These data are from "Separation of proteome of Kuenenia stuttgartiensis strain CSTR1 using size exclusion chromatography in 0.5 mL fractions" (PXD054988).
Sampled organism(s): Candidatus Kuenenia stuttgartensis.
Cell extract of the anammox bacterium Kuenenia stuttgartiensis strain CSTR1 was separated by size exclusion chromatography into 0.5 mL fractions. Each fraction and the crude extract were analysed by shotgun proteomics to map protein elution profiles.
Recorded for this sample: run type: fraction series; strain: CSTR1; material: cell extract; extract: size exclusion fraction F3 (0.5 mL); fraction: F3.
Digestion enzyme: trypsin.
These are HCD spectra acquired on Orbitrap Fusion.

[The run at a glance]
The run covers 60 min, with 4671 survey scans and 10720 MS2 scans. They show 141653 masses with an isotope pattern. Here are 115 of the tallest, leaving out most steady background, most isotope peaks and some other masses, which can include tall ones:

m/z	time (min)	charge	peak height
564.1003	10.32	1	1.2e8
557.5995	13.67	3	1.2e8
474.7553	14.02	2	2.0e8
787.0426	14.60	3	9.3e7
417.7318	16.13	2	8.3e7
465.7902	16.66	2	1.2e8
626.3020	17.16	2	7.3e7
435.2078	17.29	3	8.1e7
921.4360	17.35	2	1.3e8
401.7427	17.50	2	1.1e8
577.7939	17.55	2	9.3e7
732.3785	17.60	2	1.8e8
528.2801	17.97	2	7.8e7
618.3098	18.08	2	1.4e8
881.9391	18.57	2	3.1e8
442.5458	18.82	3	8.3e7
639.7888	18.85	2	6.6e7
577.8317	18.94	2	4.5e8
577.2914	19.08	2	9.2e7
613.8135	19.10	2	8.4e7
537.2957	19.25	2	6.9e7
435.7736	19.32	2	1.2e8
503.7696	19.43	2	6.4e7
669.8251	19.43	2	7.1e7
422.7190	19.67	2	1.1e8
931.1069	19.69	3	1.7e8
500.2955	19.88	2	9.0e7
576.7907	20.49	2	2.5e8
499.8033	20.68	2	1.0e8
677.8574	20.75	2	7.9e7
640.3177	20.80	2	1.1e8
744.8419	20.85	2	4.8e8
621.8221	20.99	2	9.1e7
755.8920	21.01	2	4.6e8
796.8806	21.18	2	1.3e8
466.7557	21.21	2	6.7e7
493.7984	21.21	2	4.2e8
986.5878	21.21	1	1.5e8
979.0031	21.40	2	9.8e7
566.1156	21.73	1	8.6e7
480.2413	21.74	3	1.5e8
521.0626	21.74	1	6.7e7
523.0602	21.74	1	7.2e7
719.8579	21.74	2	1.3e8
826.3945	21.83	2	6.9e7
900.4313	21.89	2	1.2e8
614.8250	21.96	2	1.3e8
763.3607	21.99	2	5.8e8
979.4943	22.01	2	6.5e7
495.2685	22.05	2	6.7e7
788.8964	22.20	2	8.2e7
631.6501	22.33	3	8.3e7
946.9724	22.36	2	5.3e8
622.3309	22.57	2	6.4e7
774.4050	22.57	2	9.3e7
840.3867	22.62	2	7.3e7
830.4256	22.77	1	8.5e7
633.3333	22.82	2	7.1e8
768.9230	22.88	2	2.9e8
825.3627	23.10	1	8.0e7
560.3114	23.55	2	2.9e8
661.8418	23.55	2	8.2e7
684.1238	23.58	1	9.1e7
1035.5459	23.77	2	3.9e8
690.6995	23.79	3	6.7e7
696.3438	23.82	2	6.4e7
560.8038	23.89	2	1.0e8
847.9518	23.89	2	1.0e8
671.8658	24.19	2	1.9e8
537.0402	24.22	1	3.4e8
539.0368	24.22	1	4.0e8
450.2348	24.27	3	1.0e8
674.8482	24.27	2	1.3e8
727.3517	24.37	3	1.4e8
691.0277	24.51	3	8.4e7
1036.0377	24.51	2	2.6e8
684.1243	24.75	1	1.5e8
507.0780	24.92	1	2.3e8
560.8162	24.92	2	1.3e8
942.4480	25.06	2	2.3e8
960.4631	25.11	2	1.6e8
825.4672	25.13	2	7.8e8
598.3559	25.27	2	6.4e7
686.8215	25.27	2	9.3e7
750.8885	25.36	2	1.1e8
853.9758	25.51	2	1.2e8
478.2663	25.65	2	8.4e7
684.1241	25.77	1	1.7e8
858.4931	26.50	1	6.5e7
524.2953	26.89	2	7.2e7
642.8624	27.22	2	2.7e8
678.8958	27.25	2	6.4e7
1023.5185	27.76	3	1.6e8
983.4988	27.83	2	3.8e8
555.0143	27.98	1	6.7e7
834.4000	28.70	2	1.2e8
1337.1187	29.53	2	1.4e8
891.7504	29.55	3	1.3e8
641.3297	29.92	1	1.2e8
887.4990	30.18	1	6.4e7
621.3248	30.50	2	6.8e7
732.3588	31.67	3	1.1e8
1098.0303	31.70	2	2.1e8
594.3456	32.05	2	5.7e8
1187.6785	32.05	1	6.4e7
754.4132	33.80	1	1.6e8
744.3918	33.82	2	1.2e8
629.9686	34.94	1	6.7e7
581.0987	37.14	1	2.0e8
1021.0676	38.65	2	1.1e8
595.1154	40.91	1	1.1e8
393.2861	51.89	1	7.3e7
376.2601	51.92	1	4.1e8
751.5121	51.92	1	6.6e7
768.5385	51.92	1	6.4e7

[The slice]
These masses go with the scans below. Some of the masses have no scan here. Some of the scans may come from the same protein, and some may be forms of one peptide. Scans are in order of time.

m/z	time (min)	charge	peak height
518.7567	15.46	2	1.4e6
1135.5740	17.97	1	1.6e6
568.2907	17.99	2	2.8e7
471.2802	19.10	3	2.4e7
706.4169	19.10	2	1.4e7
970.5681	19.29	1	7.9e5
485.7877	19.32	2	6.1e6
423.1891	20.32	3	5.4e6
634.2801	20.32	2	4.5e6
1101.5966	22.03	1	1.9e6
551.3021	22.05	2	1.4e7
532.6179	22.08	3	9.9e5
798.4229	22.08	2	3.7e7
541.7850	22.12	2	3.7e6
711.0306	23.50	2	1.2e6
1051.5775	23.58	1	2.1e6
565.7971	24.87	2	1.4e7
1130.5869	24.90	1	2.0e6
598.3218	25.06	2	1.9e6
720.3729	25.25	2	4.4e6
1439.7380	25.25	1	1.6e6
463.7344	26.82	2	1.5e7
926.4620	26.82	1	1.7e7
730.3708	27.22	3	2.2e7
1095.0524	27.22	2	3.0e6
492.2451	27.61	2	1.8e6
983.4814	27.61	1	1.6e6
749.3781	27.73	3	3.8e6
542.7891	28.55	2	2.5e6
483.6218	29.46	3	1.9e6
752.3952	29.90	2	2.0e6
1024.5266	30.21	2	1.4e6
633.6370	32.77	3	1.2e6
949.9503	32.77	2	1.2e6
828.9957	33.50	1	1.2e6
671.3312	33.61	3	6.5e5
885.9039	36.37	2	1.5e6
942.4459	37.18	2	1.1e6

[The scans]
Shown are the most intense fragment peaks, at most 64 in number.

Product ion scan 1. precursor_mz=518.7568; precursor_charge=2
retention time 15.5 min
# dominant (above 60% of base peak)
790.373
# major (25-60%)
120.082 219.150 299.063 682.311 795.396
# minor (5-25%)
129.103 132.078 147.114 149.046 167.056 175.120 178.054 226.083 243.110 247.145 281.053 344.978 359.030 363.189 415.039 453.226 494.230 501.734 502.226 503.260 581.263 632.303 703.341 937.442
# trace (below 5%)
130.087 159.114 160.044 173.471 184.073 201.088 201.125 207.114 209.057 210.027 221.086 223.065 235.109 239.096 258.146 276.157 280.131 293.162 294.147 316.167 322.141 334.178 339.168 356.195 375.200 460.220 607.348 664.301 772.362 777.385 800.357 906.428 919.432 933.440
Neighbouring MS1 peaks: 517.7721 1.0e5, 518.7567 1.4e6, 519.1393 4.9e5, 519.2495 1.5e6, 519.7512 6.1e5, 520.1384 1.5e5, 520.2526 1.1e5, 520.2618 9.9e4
Match: VFSAEQAER
ID confidence: firm
Close rivals: n/a
Fragment matches: 120.082 -> immonium F | 175.120 -> y1 | 219.150 -> a2 | 247.145 -> b2 | 316.167 -> b3-H2O | 334.178 -> b3 | 375.200 -> y3 | 460.220 -> y8-H2O^2+ | 503.260 -> y4 | 632.303 -> y5 | 703.341 -> y6 | 772.362 -> y7-H2O | 790.373 -> y7 | 919.432 -> y8-H2O | 937.442 -> y8

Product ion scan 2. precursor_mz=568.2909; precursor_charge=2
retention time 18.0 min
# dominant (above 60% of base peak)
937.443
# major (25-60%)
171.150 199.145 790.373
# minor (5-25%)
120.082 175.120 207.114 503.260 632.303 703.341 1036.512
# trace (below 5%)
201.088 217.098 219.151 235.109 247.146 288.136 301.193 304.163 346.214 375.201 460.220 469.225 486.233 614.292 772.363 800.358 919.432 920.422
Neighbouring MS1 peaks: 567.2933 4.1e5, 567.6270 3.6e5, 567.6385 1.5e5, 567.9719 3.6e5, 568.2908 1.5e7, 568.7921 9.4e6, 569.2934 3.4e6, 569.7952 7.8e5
Against scan 1, the neutral mass is about 99.07 Da heavier. The peaks in common include that scan's y1, y3, y4, y5, y6, y7 and y8. Moved by the same mass: that scan's b2 to 346.214 (b3 here).
Match: VVFSAEQAER
ID confidence: firm
Close rivals: n/a
Fragment matches: 120.082 -> immonium F | 171.150 -> a2 | 175.120 -> y1 | 199.145 -> b2 | 201.088 -> int. AE | 207.114 -> int. FS-CO | 217.098 -> int. FS-H2O | 219.151 -> int. VF-CO | 235.109 -> int. FS | 247.146 -> int. VF | 304.163 -> y2 | 346.214 -> b3 | 375.201 -> y3 | 460.220 -> y8-H2O^2+ | 469.225 -> y8^2+ | 486.233 -> y4-NH3 | 503.260 -> y4 | 614.292 -> y5-H2O | 632.303 -> y5 | 703.341 -> y6 | 772.363 -> y7-H2O | 790.373 -> y7 | 919.432 -> y8-H2O | 920.422 -> y8-NH3 | 937.443 -> y8 | 1036.512 -> y9

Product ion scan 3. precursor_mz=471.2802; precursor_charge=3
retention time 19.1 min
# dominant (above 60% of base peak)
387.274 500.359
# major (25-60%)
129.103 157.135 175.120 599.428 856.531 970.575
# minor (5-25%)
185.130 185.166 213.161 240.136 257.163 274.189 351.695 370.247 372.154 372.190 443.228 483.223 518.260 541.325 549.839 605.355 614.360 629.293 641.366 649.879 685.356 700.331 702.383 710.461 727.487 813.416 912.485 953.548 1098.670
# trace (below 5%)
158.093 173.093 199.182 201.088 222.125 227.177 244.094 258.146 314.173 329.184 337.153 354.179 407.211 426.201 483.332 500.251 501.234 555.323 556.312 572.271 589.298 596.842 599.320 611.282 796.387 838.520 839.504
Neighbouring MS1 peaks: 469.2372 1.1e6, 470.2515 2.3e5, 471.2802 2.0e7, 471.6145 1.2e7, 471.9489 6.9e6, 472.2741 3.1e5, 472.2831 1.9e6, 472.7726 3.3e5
Match: LAEKNEQVILVR
ID confidence: firm
Close rivals: n/a
Fragment matches: 157.135 -> a2 | 158.093 -> y1-NH3 | 173.093 -> int. AE-CO | 175.120 -> y1 | 185.130 -> b2 | 185.166 -> int. VI-CO | 199.182 -> int. IL-CO | 201.088 -> int. AE | 213.161 -> int. VI | 227.177 -> int. IL | 240.136 -> int. EK-H2O | 244.094 -> int. NE | 257.163 -> y2-NH3 | 258.146 -> int. EK | 274.189 -> y2 | 314.173 -> b3 | 329.184 -> int. AEK | 354.179 -> int. EKN-H2O | 370.247 -> y3-NH3 | 372.154 -> int. NEQ | 372.190 -> int. EKN | 387.274 -> y3 | 407.211 -> b7^2+ | 443.228 -> int. AEKN | 483.332 -> y4-NH3 | 500.251 -> int. KNEQ | 500.359 -> y4 | 501.234 -> int. EKNE | 541.325 -> y9-NH3^2+ | 549.839 -> y9^2+ | 556.312 -> b5 | 599.428 -> y5 | 605.355 -> y10-H2O^2+ | 614.360 -> y10^2+ | 641.366 -> y11-NH3^2+ | 649.879 -> y11^2+ | 685.356 -> b6 | 710.461 -> y6-NH3 | 727.487 -> y6 | 796.387 -> b7-NH3 | 813.416 -> b7 | 838.520 -> y7-H2O | 839.504 -> y7-NH3 | 856.531 -> y7 | 912.485 -> b8 | 953.548 -> y8-NH3 | 970.575 -> y8 | 1098.670 -> y9

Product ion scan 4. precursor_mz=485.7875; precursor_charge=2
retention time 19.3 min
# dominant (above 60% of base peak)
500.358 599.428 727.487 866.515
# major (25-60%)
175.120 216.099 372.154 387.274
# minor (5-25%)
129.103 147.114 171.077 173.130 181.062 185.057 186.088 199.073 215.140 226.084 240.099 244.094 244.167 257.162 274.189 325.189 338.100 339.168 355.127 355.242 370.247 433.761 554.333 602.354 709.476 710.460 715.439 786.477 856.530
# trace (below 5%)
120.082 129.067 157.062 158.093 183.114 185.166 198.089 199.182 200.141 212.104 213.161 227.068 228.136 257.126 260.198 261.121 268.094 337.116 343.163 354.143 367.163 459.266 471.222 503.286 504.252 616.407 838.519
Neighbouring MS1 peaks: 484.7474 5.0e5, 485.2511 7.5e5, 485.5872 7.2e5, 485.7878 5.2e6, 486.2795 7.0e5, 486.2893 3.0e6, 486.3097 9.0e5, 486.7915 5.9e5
Compared with scan 3, this peptide measures about 441.26 Da lighter. Recurring here: that scan's y1, y2, y3, y4, y5, y6 and y7. Shifted by that mass: that scan's b6 to 244.094 (b2 here), b7 to 372.154 (b3 here), b8 to 471.222 (b4 here).
Match: NEQVILVR
ID confidence: firm
Close rivals: n/a
Fragment matches: 158.093 -> y1-NH3 | 175.120 -> y1 | 185.166 -> int. VI-CO | 200.141 -> int. QV-CO | 213.161 -> int. VI | 216.099 -> a2 | 226.084 -> b2-H2O | 227.068 -> b2-NH3 | 228.136 -> int. QV | 244.094 -> b2 | 257.162 -> y2-NH3 | 274.189 -> y2 | 354.143 -> b3-H2O | 355.127 -> b3-NH3 | 370.247 -> y3-NH3 | 372.154 -> b3 | 387.274 -> y3 | 471.222 -> b4 | 500.358 -> y4 | 599.428 -> y5 | 710.460 -> y6-NH3 | 727.487 -> y6 | 838.519 -> y7-H2O | 856.530 -> y7

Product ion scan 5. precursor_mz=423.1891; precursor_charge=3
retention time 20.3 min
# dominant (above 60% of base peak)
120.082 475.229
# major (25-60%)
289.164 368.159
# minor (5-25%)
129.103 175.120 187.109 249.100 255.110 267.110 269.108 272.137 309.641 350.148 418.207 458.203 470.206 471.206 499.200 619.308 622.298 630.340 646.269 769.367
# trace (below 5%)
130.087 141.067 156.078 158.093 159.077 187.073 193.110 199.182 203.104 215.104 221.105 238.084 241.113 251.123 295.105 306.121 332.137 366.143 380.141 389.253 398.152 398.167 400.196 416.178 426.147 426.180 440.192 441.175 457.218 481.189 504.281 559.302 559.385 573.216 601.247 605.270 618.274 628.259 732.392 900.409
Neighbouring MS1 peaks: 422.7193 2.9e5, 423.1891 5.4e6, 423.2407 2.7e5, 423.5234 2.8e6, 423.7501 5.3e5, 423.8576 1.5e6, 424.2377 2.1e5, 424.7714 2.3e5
Match: TEHMFFGENR
ID confidence: firm
Close rivals: n/a
Fragment matches: 120.082 -> immonium F | 158.093 -> y1-NH3 | 159.077 -> int. GE-CO | 175.120 -> y1 | 187.073 -> int. GE | 203.104 -> a2 | 241.113 -> int. HM-CO | 249.100 -> int. EH-H2O | 267.110 -> int. EH | 269.108 -> int. HM | 272.137 -> y2-NH3 | 289.164 -> y2 | 350.148 -> b3-H2O | 368.159 -> b3 | 380.141 -> int. EHM-H2O | 398.152 -> int. EHM | 400.196 -> y3-H2O | 416.178 -> int. HMF | 418.207 -> y3 | 457.218 -> y4-H2O | 458.203 -> y4-NH3 | 471.206 -> a4 | 475.229 -> y4 | 481.189 -> b4-H2O | 499.200 -> b4 | 605.270 -> y5-NH3 | 618.274 -> a5 | 622.298 -> y5 | 628.259 -> b5-H2O | 646.269 -> b5 | 769.367 -> y6 | 900.409 -> y7

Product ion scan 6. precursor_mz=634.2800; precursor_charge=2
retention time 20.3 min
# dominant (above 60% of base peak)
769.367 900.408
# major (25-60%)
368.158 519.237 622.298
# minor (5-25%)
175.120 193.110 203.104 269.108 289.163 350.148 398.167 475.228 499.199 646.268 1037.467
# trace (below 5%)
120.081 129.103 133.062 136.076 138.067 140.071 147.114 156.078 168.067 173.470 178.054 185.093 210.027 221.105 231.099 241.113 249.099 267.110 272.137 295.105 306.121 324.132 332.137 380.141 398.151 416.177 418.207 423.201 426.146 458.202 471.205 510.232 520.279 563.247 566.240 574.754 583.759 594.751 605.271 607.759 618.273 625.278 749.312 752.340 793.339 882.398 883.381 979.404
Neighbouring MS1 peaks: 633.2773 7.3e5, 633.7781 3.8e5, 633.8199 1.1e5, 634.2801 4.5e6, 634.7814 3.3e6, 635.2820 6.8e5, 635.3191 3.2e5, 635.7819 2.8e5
Same neutral mass as scan 5, at another charge and at about the same time. Recurring here: scan 5's b5, y1, y2, y3, y4, y5, y6 and y7.
Match: TEHMFFGENR
ID confidence: firm
Close rivals: n/a
Fragment matches: 120.081 -> immonium F | 175.120 -> y1 | 203.104 -> a2 | 231.099 -> b2 | 241.113 -> int. HM-CO | 249.099 -> int. EH-H2O | 267.110 -> int. EH | 269.108 -> int. HM | 272.137 -> y2-NH3 | 289.163 -> y2 | 350.148 -> b3-H2O | 368.158 -> b3 | 380.141 -> int. EHM-H2O | 398.151 -> int. EHM | 416.177 -> int. HMF | 418.207 -> y3 | 458.202 -> y4-NH3 | 471.205 -> a4 | 475.228 -> y4 | 499.199 -> b4 | 510.232 -> y8-H2O^2+ | 519.237 -> y8^2+ | 563.247 -> int. HMFF | 574.754 -> y9-H2O^2+ | 583.759 -> y9^2+ | 605.271 -> y5-NH3 | 618.273 -> a5 | 622.298 -> y5 | 625.278 -> p-H2O^2+ | 646.268 -> b5 | 752.340 -> y6-NH3 | 769.367 -> y6 | 793.339 -> b6 | 882.398 -> y7-H2O | 883.381 -> y7-NH3 | 900.408 -> y7 | 979.404 -> b8 | 1037.467 -> y8

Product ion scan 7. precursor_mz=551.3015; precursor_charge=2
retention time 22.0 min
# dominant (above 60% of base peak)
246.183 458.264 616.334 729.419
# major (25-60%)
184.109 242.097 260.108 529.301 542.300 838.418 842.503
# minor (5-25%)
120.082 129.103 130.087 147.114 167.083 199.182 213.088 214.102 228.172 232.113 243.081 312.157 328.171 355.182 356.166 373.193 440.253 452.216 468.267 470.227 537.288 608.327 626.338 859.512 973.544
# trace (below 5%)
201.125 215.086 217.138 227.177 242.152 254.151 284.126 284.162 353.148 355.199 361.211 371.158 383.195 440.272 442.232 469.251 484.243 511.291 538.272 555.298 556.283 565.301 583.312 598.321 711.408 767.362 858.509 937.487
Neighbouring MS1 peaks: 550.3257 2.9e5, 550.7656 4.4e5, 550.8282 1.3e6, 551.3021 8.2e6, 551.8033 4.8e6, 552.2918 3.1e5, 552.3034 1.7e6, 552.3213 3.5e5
Match: QMILSAPDVK
ID confidence: firm
Close rivals: n/a
Fragment matches: 129.103 -> y1-H2O | 130.087 -> y1-NH3 | 147.114 -> y1 | 199.182 -> int. IL-CO | 201.125 -> int. LS | 213.088 -> int. PD | 227.177 -> int. IL | 228.172 -> y2-H2O | 232.113 -> a2 | 242.097 -> b2-H2O | 243.081 -> b2-NH3 | 246.183 -> y2 | 260.108 -> b2 | 284.126 -> int. APD | 312.157 -> int. PDV | 355.182 -> b3-H2O | 356.166 -> b3-NH3 | 361.211 -> y3 | 371.158 -> int. SAPD | 373.193 -> b3 | 383.195 -> int. APDV | 440.253 -> y4-H2O | 458.264 -> y4 | 468.267 -> b4-H2O | 469.251 -> b4-NH3 | 511.291 -> y5-H2O | 529.301 -> y5 | 542.300 -> p-H2O^2+ | 555.298 -> b5-H2O | 556.283 -> b5-NH3 | 598.321 -> y6-H2O | 616.334 -> y6 | 626.338 -> b6-H2O | 711.408 -> y7-H2O | 729.419 -> y7 | 838.418 -> b8-H2O | 842.503 -> y8 | 937.487 -> b9-H2O | 973.544 -> y9

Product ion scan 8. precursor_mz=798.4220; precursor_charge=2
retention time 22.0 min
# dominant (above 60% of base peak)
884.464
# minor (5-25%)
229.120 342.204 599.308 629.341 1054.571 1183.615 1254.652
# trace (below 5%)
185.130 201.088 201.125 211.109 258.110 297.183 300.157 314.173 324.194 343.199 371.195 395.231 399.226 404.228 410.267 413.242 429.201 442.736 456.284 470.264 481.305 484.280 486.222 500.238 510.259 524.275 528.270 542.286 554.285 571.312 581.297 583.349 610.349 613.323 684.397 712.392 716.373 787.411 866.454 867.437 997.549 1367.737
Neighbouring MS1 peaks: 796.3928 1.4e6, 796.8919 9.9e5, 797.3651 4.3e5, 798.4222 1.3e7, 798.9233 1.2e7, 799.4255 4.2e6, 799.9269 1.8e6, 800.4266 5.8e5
Match: EVIAEGLPASPGAATGR
ID confidence: firm
Close rivals: n/a
Fragment matches: 185.130 -> int. IA | 201.088 -> int. AE | 201.125 -> a2 | 211.109 -> b2-H2O | 229.120 -> b2 | 258.110 -> int. AEG | 300.157 -> int. EGL | 314.173 -> int. IAE | 324.194 -> b3-H2O | 342.204 -> b3 | 371.195 -> int. IAEG | 395.231 -> b4-H2O | 404.228 -> y4 | 413.242 -> b4 | 442.736 -> y10^2+ | 524.275 -> b5-H2O | 542.286 -> b5 | 571.312 -> a6 | 581.297 -> b6-H2O | 599.308 -> b6 | 629.341 -> y7 | 684.397 -> a7 | 712.392 -> b7 | 716.373 -> y8 | 787.411 -> y9 | 866.454 -> y10-H2O | 867.437 -> y10-NH3 | 884.464 -> y10 | 997.549 -> y11 | 1054.571 -> y12 | 1183.615 -> y13 | 1254.652 -> y14 | 1367.737 -> y15

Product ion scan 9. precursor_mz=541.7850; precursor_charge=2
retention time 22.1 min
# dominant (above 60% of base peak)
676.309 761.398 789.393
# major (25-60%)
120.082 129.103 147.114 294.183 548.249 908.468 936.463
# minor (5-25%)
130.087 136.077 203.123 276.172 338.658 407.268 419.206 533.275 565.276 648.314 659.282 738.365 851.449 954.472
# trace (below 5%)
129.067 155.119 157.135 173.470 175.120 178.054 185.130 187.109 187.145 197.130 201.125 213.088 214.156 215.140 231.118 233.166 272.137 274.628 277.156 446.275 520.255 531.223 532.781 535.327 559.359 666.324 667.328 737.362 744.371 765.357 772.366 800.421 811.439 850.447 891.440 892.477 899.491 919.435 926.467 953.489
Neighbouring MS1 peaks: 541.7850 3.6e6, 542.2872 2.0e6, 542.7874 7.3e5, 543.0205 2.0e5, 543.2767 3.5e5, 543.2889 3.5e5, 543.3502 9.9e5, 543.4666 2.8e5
Match: RDFEQIFK
ID confidence: firm
Close rivals: n/a
Fragment matches: 120.082 -> immonium F | 129.103 -> y1-H2O | 130.087 -> y1-NH3 | 147.114 -> y1 | 272.137 -> b2 | 274.628 -> b4^2+ | 276.172 -> y2-H2O | 277.156 -> y2-NH3 | 294.183 -> y2 | 338.658 -> b5^2+ | 407.268 -> y3 | 419.206 -> b3 | 520.255 -> a4 | 531.223 -> b4-NH3 | 532.781 -> p-H2O^2+ | 533.275 -> p-NH3^2+ | 535.327 -> y4 | 548.249 -> b4 | 648.314 -> a5 | 659.282 -> b5-NH3 | 676.309 -> b5 | 761.398 -> a6 | 772.366 -> b6-NH3 | 789.393 -> b6 | 811.439 -> y6 | 908.468 -> a7 | 919.435 -> b7-NH3 | 926.467 -> y7 | 936.463 -> b7

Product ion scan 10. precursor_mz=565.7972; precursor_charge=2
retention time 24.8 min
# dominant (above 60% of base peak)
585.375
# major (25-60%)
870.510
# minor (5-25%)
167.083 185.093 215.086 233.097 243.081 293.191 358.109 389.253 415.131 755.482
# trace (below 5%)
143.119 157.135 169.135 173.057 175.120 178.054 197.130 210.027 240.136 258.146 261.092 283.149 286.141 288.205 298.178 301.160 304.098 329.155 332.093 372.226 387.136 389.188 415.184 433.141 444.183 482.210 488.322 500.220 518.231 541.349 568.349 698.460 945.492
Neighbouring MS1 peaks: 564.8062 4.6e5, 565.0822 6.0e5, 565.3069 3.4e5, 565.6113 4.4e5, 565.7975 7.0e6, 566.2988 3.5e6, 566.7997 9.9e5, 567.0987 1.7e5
Match: EMDGLPVTIR
ID confidence: firm
Close rivals: n/a
Fragment matches: 169.135 -> int. PV-CO | 173.057 -> int. DG | 175.120 -> y1 | 197.130 -> int. PV | 233.097 -> a2 | 243.081 -> b2-H2O | 261.092 -> b2 | 286.141 -> int. DGL | 288.205 -> y2 | 293.191 -> y5^2+ | 298.178 -> int. PVT | 304.098 -> int. MDG | 358.109 -> b3-H2O | 372.226 -> y3-NH3 | 389.253 -> y3 | 415.131 -> b4-H2O | 433.141 -> b4 | 488.322 -> y4 | 568.349 -> y5-NH3 | 585.375 -> y5 | 698.460 -> y6 | 755.482 -> y7 | 870.510 -> y8

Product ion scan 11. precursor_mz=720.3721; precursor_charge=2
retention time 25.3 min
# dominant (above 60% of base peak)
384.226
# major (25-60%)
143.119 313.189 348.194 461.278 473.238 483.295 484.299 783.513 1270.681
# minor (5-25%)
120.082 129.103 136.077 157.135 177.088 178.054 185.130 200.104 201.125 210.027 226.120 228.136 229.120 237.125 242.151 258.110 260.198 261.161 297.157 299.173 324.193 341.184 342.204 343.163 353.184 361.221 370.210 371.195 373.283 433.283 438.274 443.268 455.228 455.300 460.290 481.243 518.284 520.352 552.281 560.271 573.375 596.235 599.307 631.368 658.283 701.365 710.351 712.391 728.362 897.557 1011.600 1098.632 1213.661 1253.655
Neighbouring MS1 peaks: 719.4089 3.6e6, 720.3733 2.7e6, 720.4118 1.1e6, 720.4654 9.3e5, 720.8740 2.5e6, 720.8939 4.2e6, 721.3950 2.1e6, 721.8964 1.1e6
Relative to scan 8, the neutral mass is about 156.10 Da lighter. Recurring here: that scan's b2, b3, b6 and b7. Shifted by that mass: that scan's y7 to 473.238 (y6 here), y8 to 560.271 (y7 here), y10 to 728.362 (y9 here).
Match: EVIAEGLPASPGAATG
ID confidence: good
Close rivals: n/a
Fragment matches: 177.088 -> y2 | 201.125 -> a2 | 229.120 -> b2 | 324.193 -> b3-H2O | 342.204 -> b3 | 455.228 -> y6-H2O | 473.238 -> y6 | 560.271 -> y7 | 599.307 -> b6 | 710.351 -> y9-H2O | 712.391 -> b7 | 728.362 -> y9

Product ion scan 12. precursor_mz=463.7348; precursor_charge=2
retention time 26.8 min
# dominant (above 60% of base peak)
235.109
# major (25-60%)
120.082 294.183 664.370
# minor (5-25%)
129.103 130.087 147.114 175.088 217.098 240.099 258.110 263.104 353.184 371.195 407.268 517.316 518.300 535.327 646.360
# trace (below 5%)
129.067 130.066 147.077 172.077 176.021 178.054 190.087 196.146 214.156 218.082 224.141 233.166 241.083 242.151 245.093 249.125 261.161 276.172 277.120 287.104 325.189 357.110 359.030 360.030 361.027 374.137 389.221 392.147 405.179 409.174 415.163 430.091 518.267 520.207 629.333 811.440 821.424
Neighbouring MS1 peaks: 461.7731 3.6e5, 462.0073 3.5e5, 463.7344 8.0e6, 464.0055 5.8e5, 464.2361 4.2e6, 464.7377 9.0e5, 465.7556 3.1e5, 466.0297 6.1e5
Against scan 9, the neutral mass is about 156.10 Da lighter. Shared peaks include that scan's y1, y2, y3, y4 and y6. Moved by the same mass: that scan's b3 to 263.104 (b2 here), b4 to 392.147 (b3 here), b5 to 520.207 (b4 here).
Match: DFEQIFK
ID confidence: firm
Close rivals: n/a
Fragment matches: 120.082 -> immonium F | 129.103 -> y1-H2O | 130.087 -> y1-NH3 | 147.114 -> y1 | 214.156 -> int. QI-CO | 233.166 -> int. IF-CO | 235.109 -> a2 | 240.099 -> int. EQ-H2O | 242.151 -> int. QI | 245.093 -> b2-H2O | 249.125 -> int. FE-CO | 258.110 -> int. EQ | 261.161 -> int. IF | 263.104 -> b2 | 276.172 -> y2-H2O | 277.120 -> int. FE | 294.183 -> y2 | 353.184 -> int. EQI-H2O | 371.195 -> int. EQI | 374.137 -> b3-H2O | 389.221 -> int. QIF | 392.147 -> b3 | 405.179 -> int. FEQ | 407.268 -> y3 | 517.316 -> y4-H2O | 518.267 -> int. FEQI | 518.300 -> y4-NH3 | 520.207 -> b4 | 535.327 -> y4 | 646.360 -> y5-H2O | 664.370 -> y5 | 811.440 -> y6

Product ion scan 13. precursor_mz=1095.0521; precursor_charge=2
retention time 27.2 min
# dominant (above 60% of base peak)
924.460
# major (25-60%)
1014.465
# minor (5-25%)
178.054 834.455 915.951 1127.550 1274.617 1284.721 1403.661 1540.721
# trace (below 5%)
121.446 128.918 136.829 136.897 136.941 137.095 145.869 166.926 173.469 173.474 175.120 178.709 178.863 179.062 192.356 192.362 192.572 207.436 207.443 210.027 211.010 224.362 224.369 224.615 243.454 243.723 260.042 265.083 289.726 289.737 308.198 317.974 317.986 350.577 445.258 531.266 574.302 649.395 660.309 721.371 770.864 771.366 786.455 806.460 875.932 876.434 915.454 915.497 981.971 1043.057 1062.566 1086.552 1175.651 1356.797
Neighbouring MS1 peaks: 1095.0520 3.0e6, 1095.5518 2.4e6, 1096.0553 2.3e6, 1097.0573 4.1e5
Match: LLDPPLHEFLPQEENNQR
ID confidence: firm
Close rivals: n/a
Fragment matches: 175.120 -> y1 | 308.198 -> int. PPL | 445.258 -> int. PPLH | 531.266 -> y4 | 574.302 -> int. PPLHE | 649.395 -> b6 | 660.309 -> y5 | 721.371 -> int. PPLHEF | 770.864 -> y12^2+ | 771.366 -> y12^2+ isotope | 786.455 -> b7 | 875.932 -> y14^2+ | 876.434 -> y14^2+ isotope | 915.454 -> y15-H2O^2+ | 915.497 -> b8 | 915.951 -> y15-NH3^2+ | 924.460 -> y15^2+ | 981.971 -> y16^2+ | 1014.465 -> y8 | 1062.566 -> b9 | 1086.552 -> p-NH3^2+ | 1127.550 -> y9 | 1175.651 -> b10 | 1274.617 -> y10 | 1403.661 -> y11 | 1540.721 -> y12

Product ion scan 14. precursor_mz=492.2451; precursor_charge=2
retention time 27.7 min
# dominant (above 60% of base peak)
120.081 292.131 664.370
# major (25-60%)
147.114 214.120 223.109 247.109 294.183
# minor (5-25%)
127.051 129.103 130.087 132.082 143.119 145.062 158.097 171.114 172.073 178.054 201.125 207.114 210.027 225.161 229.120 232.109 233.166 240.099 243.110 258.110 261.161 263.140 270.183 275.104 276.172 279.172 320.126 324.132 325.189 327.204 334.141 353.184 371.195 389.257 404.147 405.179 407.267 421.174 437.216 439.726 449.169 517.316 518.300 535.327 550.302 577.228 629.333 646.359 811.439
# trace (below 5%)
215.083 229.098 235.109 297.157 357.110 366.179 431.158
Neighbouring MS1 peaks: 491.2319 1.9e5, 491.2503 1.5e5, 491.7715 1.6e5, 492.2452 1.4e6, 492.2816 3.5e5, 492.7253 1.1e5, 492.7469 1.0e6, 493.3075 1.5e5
Compared with scan 12, this peptide measures about 57.02 Da heavier. Shared peaks include that scan's y1, y2, y3, y4, y5 and y6. Moved by the same mass: scan 12's b2 to 320.126, b3 to 449.169, b4 to 577.228.
Match: [Carbamidomethyl]-DFEQIFK
ID confidence: good
Close rivals: n/a
Fragment matches: 120.081 -> immonium F | 129.103 -> y1-H2O | 130.087 -> y1-NH3 | 145.062 -> a1 | 147.114 -> y1 | 233.166 -> int. IF-CO | 240.099 -> int. EQ-H2O | 258.110 -> int. EQ | 261.161 -> int. IF | 276.172 -> y2-H2O | 292.131 -> a2 | 294.183 -> y2 | 320.126 -> b2 | 353.184 -> int. EQI-H2O | 371.195 -> int. EQI | 389.257 -> y3-H2O | 405.179 -> int. FEQ | 407.267 -> y3 | 421.174 -> a3 | 431.158 -> b3-H2O | 449.169 -> b3 | 517.316 -> y4-H2O | 518.300 -> y4-NH3 | 535.327 -> y4 | 577.228 -> b4 | 646.359 -> y5-H2O | 664.370 -> y5 | 811.439 -> y6

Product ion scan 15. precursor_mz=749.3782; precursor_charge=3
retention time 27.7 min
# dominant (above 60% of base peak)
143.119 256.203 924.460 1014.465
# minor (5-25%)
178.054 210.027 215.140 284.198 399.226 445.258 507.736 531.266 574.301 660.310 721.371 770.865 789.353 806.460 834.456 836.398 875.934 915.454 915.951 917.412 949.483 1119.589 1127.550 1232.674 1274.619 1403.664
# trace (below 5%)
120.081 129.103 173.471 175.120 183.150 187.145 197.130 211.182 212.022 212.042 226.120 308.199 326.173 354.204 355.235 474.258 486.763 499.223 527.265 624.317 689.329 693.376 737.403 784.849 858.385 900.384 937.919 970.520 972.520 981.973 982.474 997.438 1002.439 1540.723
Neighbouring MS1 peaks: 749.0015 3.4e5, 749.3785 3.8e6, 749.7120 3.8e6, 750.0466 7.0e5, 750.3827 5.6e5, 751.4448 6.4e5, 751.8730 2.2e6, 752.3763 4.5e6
Compared with scan 13, this peptide measures about 57.02 Da heavier. The peaks in common include that scan's y9, y10, y11, y12, y12^2+, y14^2+, y15^2+ and y16^2+. Shifted by that mass: scan 13's b8 to 972.520, b9 to 1119.589, b10 to 1232.674.
Match: [Carbamidomethyl]-LLDPPLHEFLPQEENNQR
ID confidence: fair
Close rivals: n/a
Fragment matches: 120.081 -> immonium F | 143.119 -> a1 | 175.120 -> y1 | 226.120 -> int. PQ | 256.203 -> a2 | 284.198 -> b2 | 308.199 -> int. PPL | 326.173 -> int. LDP | 399.226 -> b3 | 445.258 -> int. PPLH | 486.763 -> b8^2+ | 499.223 -> y8-NH3^2+ | 507.736 -> y8^2+ | 527.265 -> int. LHEF | 531.266 -> y4 | 574.301 -> int. PPLHE | 624.317 -> int. PLHEF | 660.310 -> y5 | 721.371 -> int. PPLHEF | 737.403 -> int. PLHEFL | 770.865 -> y12^2+ | 789.353 -> y6 | 875.934 -> y14^2+ | 900.384 -> y7-NH3 | 915.454 -> b15^2+ | 915.951 -> y15-NH3^2+ | 917.412 -> y7 | 924.460 -> y15^2+ | 972.520 -> b8 | 981.973 -> y16^2+ | 982.474 -> y16^2+ isotope | 997.438 -> y8-NH3 | 1014.465 -> y8 | 1119.589 -> b9 | 1127.550 -> y9 | 1232.674 -> b10 | 1274.619 -> y10 | 1403.664 -> y11 | 1540.723 -> y12

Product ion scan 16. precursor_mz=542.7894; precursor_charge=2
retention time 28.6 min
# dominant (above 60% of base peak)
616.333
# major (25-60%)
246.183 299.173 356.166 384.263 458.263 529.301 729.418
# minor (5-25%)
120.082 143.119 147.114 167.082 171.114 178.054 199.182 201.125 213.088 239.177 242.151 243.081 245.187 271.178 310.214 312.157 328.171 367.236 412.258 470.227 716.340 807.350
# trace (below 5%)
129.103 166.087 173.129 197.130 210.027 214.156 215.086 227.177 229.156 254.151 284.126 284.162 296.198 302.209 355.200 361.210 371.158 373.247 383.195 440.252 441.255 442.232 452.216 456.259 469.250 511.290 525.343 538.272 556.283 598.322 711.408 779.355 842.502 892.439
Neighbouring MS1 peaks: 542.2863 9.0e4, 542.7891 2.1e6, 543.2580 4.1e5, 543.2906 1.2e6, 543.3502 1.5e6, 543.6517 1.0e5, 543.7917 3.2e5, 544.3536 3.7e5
Relative to scan 7, the neutral mass is about 17.02 Da lighter. Recurring here: scan 7's y1, y2, y3, y4, y5, y6, y7 and y8. Moved by the same mass: scan 7's b2 to 243.081, b3 to 356.166.
Match: [Gln->pyro-Glu]-QMILSAPDVK
ID confidence: firm
Close rivals: n/a
Fragment matches: 129.103 -> y1-H2O | 147.114 -> y1 | 173.129 -> int. LS-CO | 199.182 -> int. IL-CO | 201.125 -> int. LS | 213.088 -> int. PD | 215.086 -> a2 | 227.177 -> int. IL | 229.156 -> y2-NH3 | 243.081 -> b2 | 246.183 -> y2 | 284.126 -> int. APD | 312.157 -> int. PDV | 328.171 -> a3 | 356.166 -> b3 | 361.210 -> y3 | 371.158 -> int. SAPD | 383.195 -> int. APDV | 440.252 -> y4-H2O | 441.255 -> a4 | 458.263 -> y4 | 469.250 -> b4 | 511.290 -> y5-H2O | 529.301 -> y5 | 538.272 -> b5-H2O | 556.283 -> b5 | 598.322 -> y6-H2O | 616.333 -> y6 | 711.408 -> y7-H2O | 729.418 -> y7 | 842.502 -> y8

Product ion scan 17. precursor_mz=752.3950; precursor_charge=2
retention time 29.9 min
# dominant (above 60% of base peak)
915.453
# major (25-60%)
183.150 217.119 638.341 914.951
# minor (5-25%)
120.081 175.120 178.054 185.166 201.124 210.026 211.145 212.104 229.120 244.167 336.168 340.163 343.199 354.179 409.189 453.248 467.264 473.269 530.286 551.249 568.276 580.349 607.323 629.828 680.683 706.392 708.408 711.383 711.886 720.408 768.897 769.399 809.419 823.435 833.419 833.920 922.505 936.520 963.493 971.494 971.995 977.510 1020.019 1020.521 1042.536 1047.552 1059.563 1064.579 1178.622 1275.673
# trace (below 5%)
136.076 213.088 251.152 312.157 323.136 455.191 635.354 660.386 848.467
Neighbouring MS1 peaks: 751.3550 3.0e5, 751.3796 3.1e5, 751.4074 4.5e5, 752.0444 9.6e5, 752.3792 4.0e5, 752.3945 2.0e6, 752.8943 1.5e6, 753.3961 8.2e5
Match: IDPNQLDQLLHPT
ID confidence: firm
Close rivals: n/a
Fragment matches: 201.124 -> a2 | 217.119 -> y2 | 229.120 -> b2 | 336.168 -> y3-H2O | 340.163 -> int. PNQ | 354.179 -> y3 | 453.248 -> int. PNQL | 455.191 -> int. DPNQ | 467.264 -> y4 | 551.249 -> b5-NH3 | 568.276 -> b5 | 580.349 -> y5 | 629.828 -> y11-NH3^2+ | 638.341 -> y11^2+ | 708.408 -> y6 | 823.435 -> y7 | 936.520 -> y8 | 1047.552 -> y9-NH3 | 1064.579 -> y9 | 1178.622 -> y10 | 1275.673 -> y11

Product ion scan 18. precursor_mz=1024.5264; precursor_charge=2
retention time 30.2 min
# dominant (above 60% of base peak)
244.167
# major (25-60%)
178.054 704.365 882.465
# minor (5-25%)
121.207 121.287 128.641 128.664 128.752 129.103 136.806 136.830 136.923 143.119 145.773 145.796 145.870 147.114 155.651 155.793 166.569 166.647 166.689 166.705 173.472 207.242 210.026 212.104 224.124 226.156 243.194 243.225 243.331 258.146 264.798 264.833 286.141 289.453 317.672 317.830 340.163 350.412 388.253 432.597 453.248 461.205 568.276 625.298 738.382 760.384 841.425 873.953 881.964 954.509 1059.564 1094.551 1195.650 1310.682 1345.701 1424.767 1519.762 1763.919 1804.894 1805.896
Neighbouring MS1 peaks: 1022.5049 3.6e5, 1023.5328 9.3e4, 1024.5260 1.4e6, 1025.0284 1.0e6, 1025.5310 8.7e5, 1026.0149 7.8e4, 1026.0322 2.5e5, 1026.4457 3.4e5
Match: [Carbamidomethyl]-IDPNQLDQLLHPTFDPK
ID confidence: fair
Close rivals: n/a
Fragment matches: 129.103 -> y1-H2O | 143.119 -> a1 | 147.114 -> y1 | 212.104 -> int. PN | 226.156 -> y2-H2O | 244.167 -> y2 | 258.146 -> a2 | 286.141 -> b2 | 340.163 -> int. PNQ | 453.248 -> int. PNQL | 461.205 -> int. PTFD | 568.276 -> int. PNQLD | 625.298 -> b5 | 704.365 -> y6 | 738.382 -> b6 | 841.425 -> y7 | 881.964 -> y15^2+ | 882.465 -> y15^2+ isotope | 954.509 -> y8 | 1094.551 -> b9 | 1195.650 -> y10 | 1310.682 -> y11 | 1804.894 -> b15 | 1805.896 -> b15 isotope

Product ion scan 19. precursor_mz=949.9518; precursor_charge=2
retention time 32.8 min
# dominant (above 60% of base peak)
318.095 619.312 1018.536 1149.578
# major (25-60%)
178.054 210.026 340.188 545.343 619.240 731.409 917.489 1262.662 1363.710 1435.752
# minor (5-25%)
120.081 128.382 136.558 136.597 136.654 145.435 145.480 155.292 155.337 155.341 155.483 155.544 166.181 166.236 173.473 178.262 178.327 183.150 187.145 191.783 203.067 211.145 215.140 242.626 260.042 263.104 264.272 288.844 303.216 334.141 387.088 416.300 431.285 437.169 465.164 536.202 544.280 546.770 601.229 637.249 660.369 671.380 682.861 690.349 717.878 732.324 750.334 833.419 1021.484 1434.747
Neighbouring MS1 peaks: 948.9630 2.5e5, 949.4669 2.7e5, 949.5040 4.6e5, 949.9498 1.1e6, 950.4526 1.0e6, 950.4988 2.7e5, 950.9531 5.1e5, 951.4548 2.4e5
Match: SDDFATLMTWADEIRK
ID confidence: firm
Close rivals: n/a
Fragment matches: 120.081 -> immonium F | 187.145 -> int. TL-CO | 203.067 -> b2 | 215.140 -> int. TL | 263.104 -> int. DF | 303.216 -> y2 | 318.095 -> b3 | 334.141 -> int. DFA | 416.300 -> y3 | 437.169 -> a4 | 465.164 -> b4 | 536.202 -> b5 | 545.343 -> y4 | 619.240 -> b6-H2O | 637.249 -> b6 | 660.369 -> y5 | 717.878 -> y12^2+ | 731.409 -> y6 | 732.324 -> b7-H2O | 750.334 -> b7 | 917.489 -> y7 | 1018.536 -> y8 | 1149.578 -> y9 | 1262.662 -> y10 | 1363.710 -> y11 | 1434.747 -> y12 | 1435.752 -> y12 isotope

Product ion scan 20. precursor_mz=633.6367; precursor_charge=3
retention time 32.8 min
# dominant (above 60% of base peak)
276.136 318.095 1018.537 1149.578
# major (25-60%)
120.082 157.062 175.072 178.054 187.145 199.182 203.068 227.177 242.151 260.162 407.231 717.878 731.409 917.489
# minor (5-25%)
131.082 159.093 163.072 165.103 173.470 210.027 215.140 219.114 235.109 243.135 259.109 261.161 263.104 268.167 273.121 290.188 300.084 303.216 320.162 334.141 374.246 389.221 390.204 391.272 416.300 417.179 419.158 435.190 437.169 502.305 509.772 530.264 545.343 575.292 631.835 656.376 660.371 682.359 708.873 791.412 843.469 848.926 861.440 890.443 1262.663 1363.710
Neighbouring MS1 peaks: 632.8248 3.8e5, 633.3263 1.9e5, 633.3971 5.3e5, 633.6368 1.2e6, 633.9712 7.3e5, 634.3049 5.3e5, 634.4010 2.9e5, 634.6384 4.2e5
The same neutral mass as scan 19, at another charge and at about the same time. The peaks in common include that scan's y5, y6, y7, y8, y9, y10, y11 and y12^2+.
Match: SDDFATLMTWADEIRK
ID confidence: firm
Close rivals: n/a
Fragment matches: 120.082 -> immonium F | 159.093 -> immonium W | 175.072 -> a2 | 187.145 -> int. TL-CO | 203.068 -> b2 | 215.140 -> int. TL | 219.114 -> int. FA | 235.109 -> int. DF-CO | 243.135 -> int. EI | 263.104 -> int. DF | 300.084 -> b3-H2O | 303.216 -> y2 | 318.095 -> b3 | 320.162 -> int. FAT | 334.141 -> int. DFA | 416.300 -> y3 | 435.190 -> int. DFAT | 509.772 -> y8^2+ | 545.343 -> y4 | 575.292 -> y9^2+ | 631.835 -> y10^2+ | 660.371 -> y5 | 682.359 -> y11^2+ | 708.873 -> y12-H2O^2+ | 717.878 -> y12^2+ | 731.409 -> y6 | 791.412 -> y13^2+ | 848.926 -> y14^2+ | 917.489 -> y7 | 1018.537 -> y8 | 1149.578 -> y9 | 1262.663 -> y10 | 1363.710 -> y11

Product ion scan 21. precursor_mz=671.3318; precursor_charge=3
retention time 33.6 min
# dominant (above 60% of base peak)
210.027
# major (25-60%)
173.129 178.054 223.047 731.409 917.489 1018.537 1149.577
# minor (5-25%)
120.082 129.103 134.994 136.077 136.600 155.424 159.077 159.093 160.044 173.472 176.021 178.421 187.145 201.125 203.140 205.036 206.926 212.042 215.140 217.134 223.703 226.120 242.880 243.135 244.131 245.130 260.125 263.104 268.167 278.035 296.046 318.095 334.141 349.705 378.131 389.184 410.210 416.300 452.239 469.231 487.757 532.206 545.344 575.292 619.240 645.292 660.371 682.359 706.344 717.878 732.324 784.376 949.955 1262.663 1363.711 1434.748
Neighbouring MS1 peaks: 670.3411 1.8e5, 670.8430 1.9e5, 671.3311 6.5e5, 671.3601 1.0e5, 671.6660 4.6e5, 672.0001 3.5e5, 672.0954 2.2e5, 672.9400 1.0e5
Relative to scan 19, this peptide measures about 113.08 Da heavier. The peaks in common include that scan's y6, y7, y8, y9, y10, y11, y12 and y12^2+.
Match: LSDDFATLMTWADEIRK
ID confidence: firm
Close rivals: n/a
Fragment matches: 120.082 -> immonium F | 129.103 -> y1-H2O | 159.093 -> immonium W | 173.129 -> a2 | 201.125 -> b2 | 318.095 -> int. SDD | 334.141 -> int. DFA | 378.131 -> int. DDF | 416.300 -> y3 | 545.344 -> y4 | 575.292 -> y9^2+ | 660.371 -> y5 | 682.359 -> y11^2+ | 717.878 -> y12^2+ | 731.409 -> y6 | 732.324 -> b7-H2O | 917.489 -> y7 | 949.955 -> y16^2+ | 1018.537 -> y8 | 1149.577 -> y9 | 1262.663 -> y10 | 1363.711 -> y11 | 1434.748 -> y12

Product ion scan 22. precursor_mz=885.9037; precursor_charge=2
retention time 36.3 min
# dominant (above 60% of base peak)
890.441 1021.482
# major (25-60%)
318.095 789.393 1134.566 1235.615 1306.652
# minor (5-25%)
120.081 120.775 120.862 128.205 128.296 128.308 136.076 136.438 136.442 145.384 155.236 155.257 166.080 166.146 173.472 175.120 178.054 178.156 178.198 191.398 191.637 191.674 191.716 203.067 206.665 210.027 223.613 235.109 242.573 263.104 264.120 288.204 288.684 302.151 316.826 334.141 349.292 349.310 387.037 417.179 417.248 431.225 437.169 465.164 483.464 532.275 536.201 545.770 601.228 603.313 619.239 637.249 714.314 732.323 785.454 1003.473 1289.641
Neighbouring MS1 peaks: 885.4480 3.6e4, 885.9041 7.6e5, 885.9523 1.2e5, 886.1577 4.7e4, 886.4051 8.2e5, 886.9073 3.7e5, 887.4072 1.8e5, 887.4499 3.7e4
Relative to scan 20, this peptide measures about 128.10 Da lighter. The peaks in common include scan 20's b2 and b3. Moved by the same mass: that scan's y2 to 175.120 (y1 here), y3 to 288.204 (y2 here), y4 to 417.248 (y3 here), y5 to 532.275 (y4 here), y6 to 603.313 (y5 here).
Match: SDDFATLMTWADEIR
ID confidence: firm
Close rivals: n/a
Fragment matches: 120.081 -> immonium F | 175.120 -> y1 | 203.067 -> b2 | 235.109 -> int. DF-CO | 263.104 -> int. DF | 288.204 -> y2 | 318.095 -> b3 | 334.141 -> int. DFA | 417.248 -> y3 | 437.169 -> a4 | 465.164 -> b4 | 532.275 -> y4 | 536.201 -> b5 | 603.313 -> y5 | 619.239 -> b6-H2O | 637.249 -> b6 | 732.323 -> b7-H2O | 789.393 -> y6 | 890.441 -> y7 | 1003.473 -> y8-H2O | 1021.482 -> y8 | 1134.566 -> y9 | 1235.615 -> y10 | 1306.652 -> y11

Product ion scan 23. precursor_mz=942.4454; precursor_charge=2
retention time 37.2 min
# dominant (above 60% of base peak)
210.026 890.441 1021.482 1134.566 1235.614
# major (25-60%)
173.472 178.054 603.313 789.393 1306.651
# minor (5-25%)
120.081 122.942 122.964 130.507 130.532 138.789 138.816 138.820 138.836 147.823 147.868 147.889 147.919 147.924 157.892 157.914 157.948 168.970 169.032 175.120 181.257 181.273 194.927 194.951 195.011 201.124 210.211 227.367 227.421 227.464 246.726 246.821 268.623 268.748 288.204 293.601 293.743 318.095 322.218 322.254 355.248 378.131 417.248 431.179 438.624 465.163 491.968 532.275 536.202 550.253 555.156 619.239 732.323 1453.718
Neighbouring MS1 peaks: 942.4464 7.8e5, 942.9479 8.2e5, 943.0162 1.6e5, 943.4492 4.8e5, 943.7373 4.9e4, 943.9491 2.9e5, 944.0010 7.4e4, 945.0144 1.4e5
Compared with scan 22, the neutral mass is about 113.08 Da heavier. The peaks in common include that scan's y4, y5, y6, y7, y8, y9, y10 and y11. Moved by the same mass: that scan's b3 to 431.179 (b4 here).
Match: LSDDFATLMTWADEIR
ID confidence: firm
Close rivals: n/a
Fragment matches: 120.081 -> immonium F | 175.120 -> y1 | 201.124 -> b2 | 288.204 -> y2 | 318.095 -> int. SDD | 378.131 -> int. DDF | 417.248 -> y3 | 431.179 -> b4 | 465.163 -> int. SDDF | 532.275 -> y4 | 603.313 -> y5 | 732.323 -> b7-H2O | 789.393 -> y6 | 890.441 -> y7 | 1021.482 -> y8 | 1134.566 -> y9 | 1235.614 -> y10 | 1306.651 -> y11 | 1453.718 -> y12

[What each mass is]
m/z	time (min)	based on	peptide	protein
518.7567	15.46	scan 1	VFSAEQAER	ppsA
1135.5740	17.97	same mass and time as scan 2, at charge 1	VVFSAEQAER	ppsA
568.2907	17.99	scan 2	VVFSAEQAER	ppsA
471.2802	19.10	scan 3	LAEKNEQVILVR	ppsA
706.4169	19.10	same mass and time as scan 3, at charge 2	LAEKNEQVILVR	ppsA
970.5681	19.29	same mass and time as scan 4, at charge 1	NEQVILVR	ppsA
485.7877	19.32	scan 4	NEQVILVR	ppsA
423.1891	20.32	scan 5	TEHMFFGENR	ppsA
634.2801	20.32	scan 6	TEHMFFGENR	ppsA
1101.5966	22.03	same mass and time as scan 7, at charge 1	QMILSAPDVK	ppsA
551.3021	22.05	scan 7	QMILSAPDVK	ppsA
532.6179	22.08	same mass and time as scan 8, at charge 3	EVIAEGLPASPGAATGR	ppsA
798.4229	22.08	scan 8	EVIAEGLPASPGAATGR	ppsA
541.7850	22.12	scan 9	RDFEQIFK	ppsA
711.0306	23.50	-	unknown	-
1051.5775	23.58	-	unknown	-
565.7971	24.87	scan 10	EMDGLPVTIR	ppsA
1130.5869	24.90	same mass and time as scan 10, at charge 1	EMDGLPVTIR	ppsA
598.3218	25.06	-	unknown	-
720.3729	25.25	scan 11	EVIAEGLPASPGAATG	ppsA
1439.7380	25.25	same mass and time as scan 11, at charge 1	EVIAEGLPASPGAATG	ppsA
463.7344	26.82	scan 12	DFEQIFK	ppsA
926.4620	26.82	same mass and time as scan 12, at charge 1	DFEQIFK	ppsA
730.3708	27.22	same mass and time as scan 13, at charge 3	LLDPPLHEFLPQEENNQR	ppsA
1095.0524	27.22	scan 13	LLDPPLHEFLPQEENNQR	ppsA
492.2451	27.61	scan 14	[Carbamidomethyl]-DFEQIFK	ppsA
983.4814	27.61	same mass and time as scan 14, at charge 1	[Carbamidomethyl]-DFEQIFK	ppsA
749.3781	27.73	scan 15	[Carbamidomethyl]-LLDPPLHEFLPQEENNQR (uncertain)	ppsA, if the peptide is right
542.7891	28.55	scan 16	[Gln->pyro-Glu]-QMILSAPDVK	ppsA
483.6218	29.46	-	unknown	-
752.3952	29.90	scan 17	IDPNQLDQLLHPT	ppsA
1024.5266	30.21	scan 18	[Carbamidomethyl]-IDPNQLDQLLHPTFDPK (uncertain)	ppsA, if the peptide is right
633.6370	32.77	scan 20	SDDFATLMTWADEIRK	ppsA
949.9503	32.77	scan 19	SDDFATLMTWADEIRK	ppsA
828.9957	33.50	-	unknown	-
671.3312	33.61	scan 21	LSDDFATLMTWADEIRK	ppsA
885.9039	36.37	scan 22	SDDFATLMTWADEIR	ppsA
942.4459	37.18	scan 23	LSDDFATLMTWADEIR	ppsA

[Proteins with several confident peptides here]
- Scans 1, 2, 3, 4, 5, 6, 7, 8, 9, 10, 11, 12, 13, 14, 16, 17, 19, 20, 21, 22 and 23: 17 peptides of Pyruvate, phosphate dikinase (ppsA, Q1Q177, Kuenenia stuttgartiensis). These scans cover residues 372-384, 392-430, 519-535, 564-573, 579-588 and 643-678 of its 922 residues. Scans 15 and 18 may belong here too.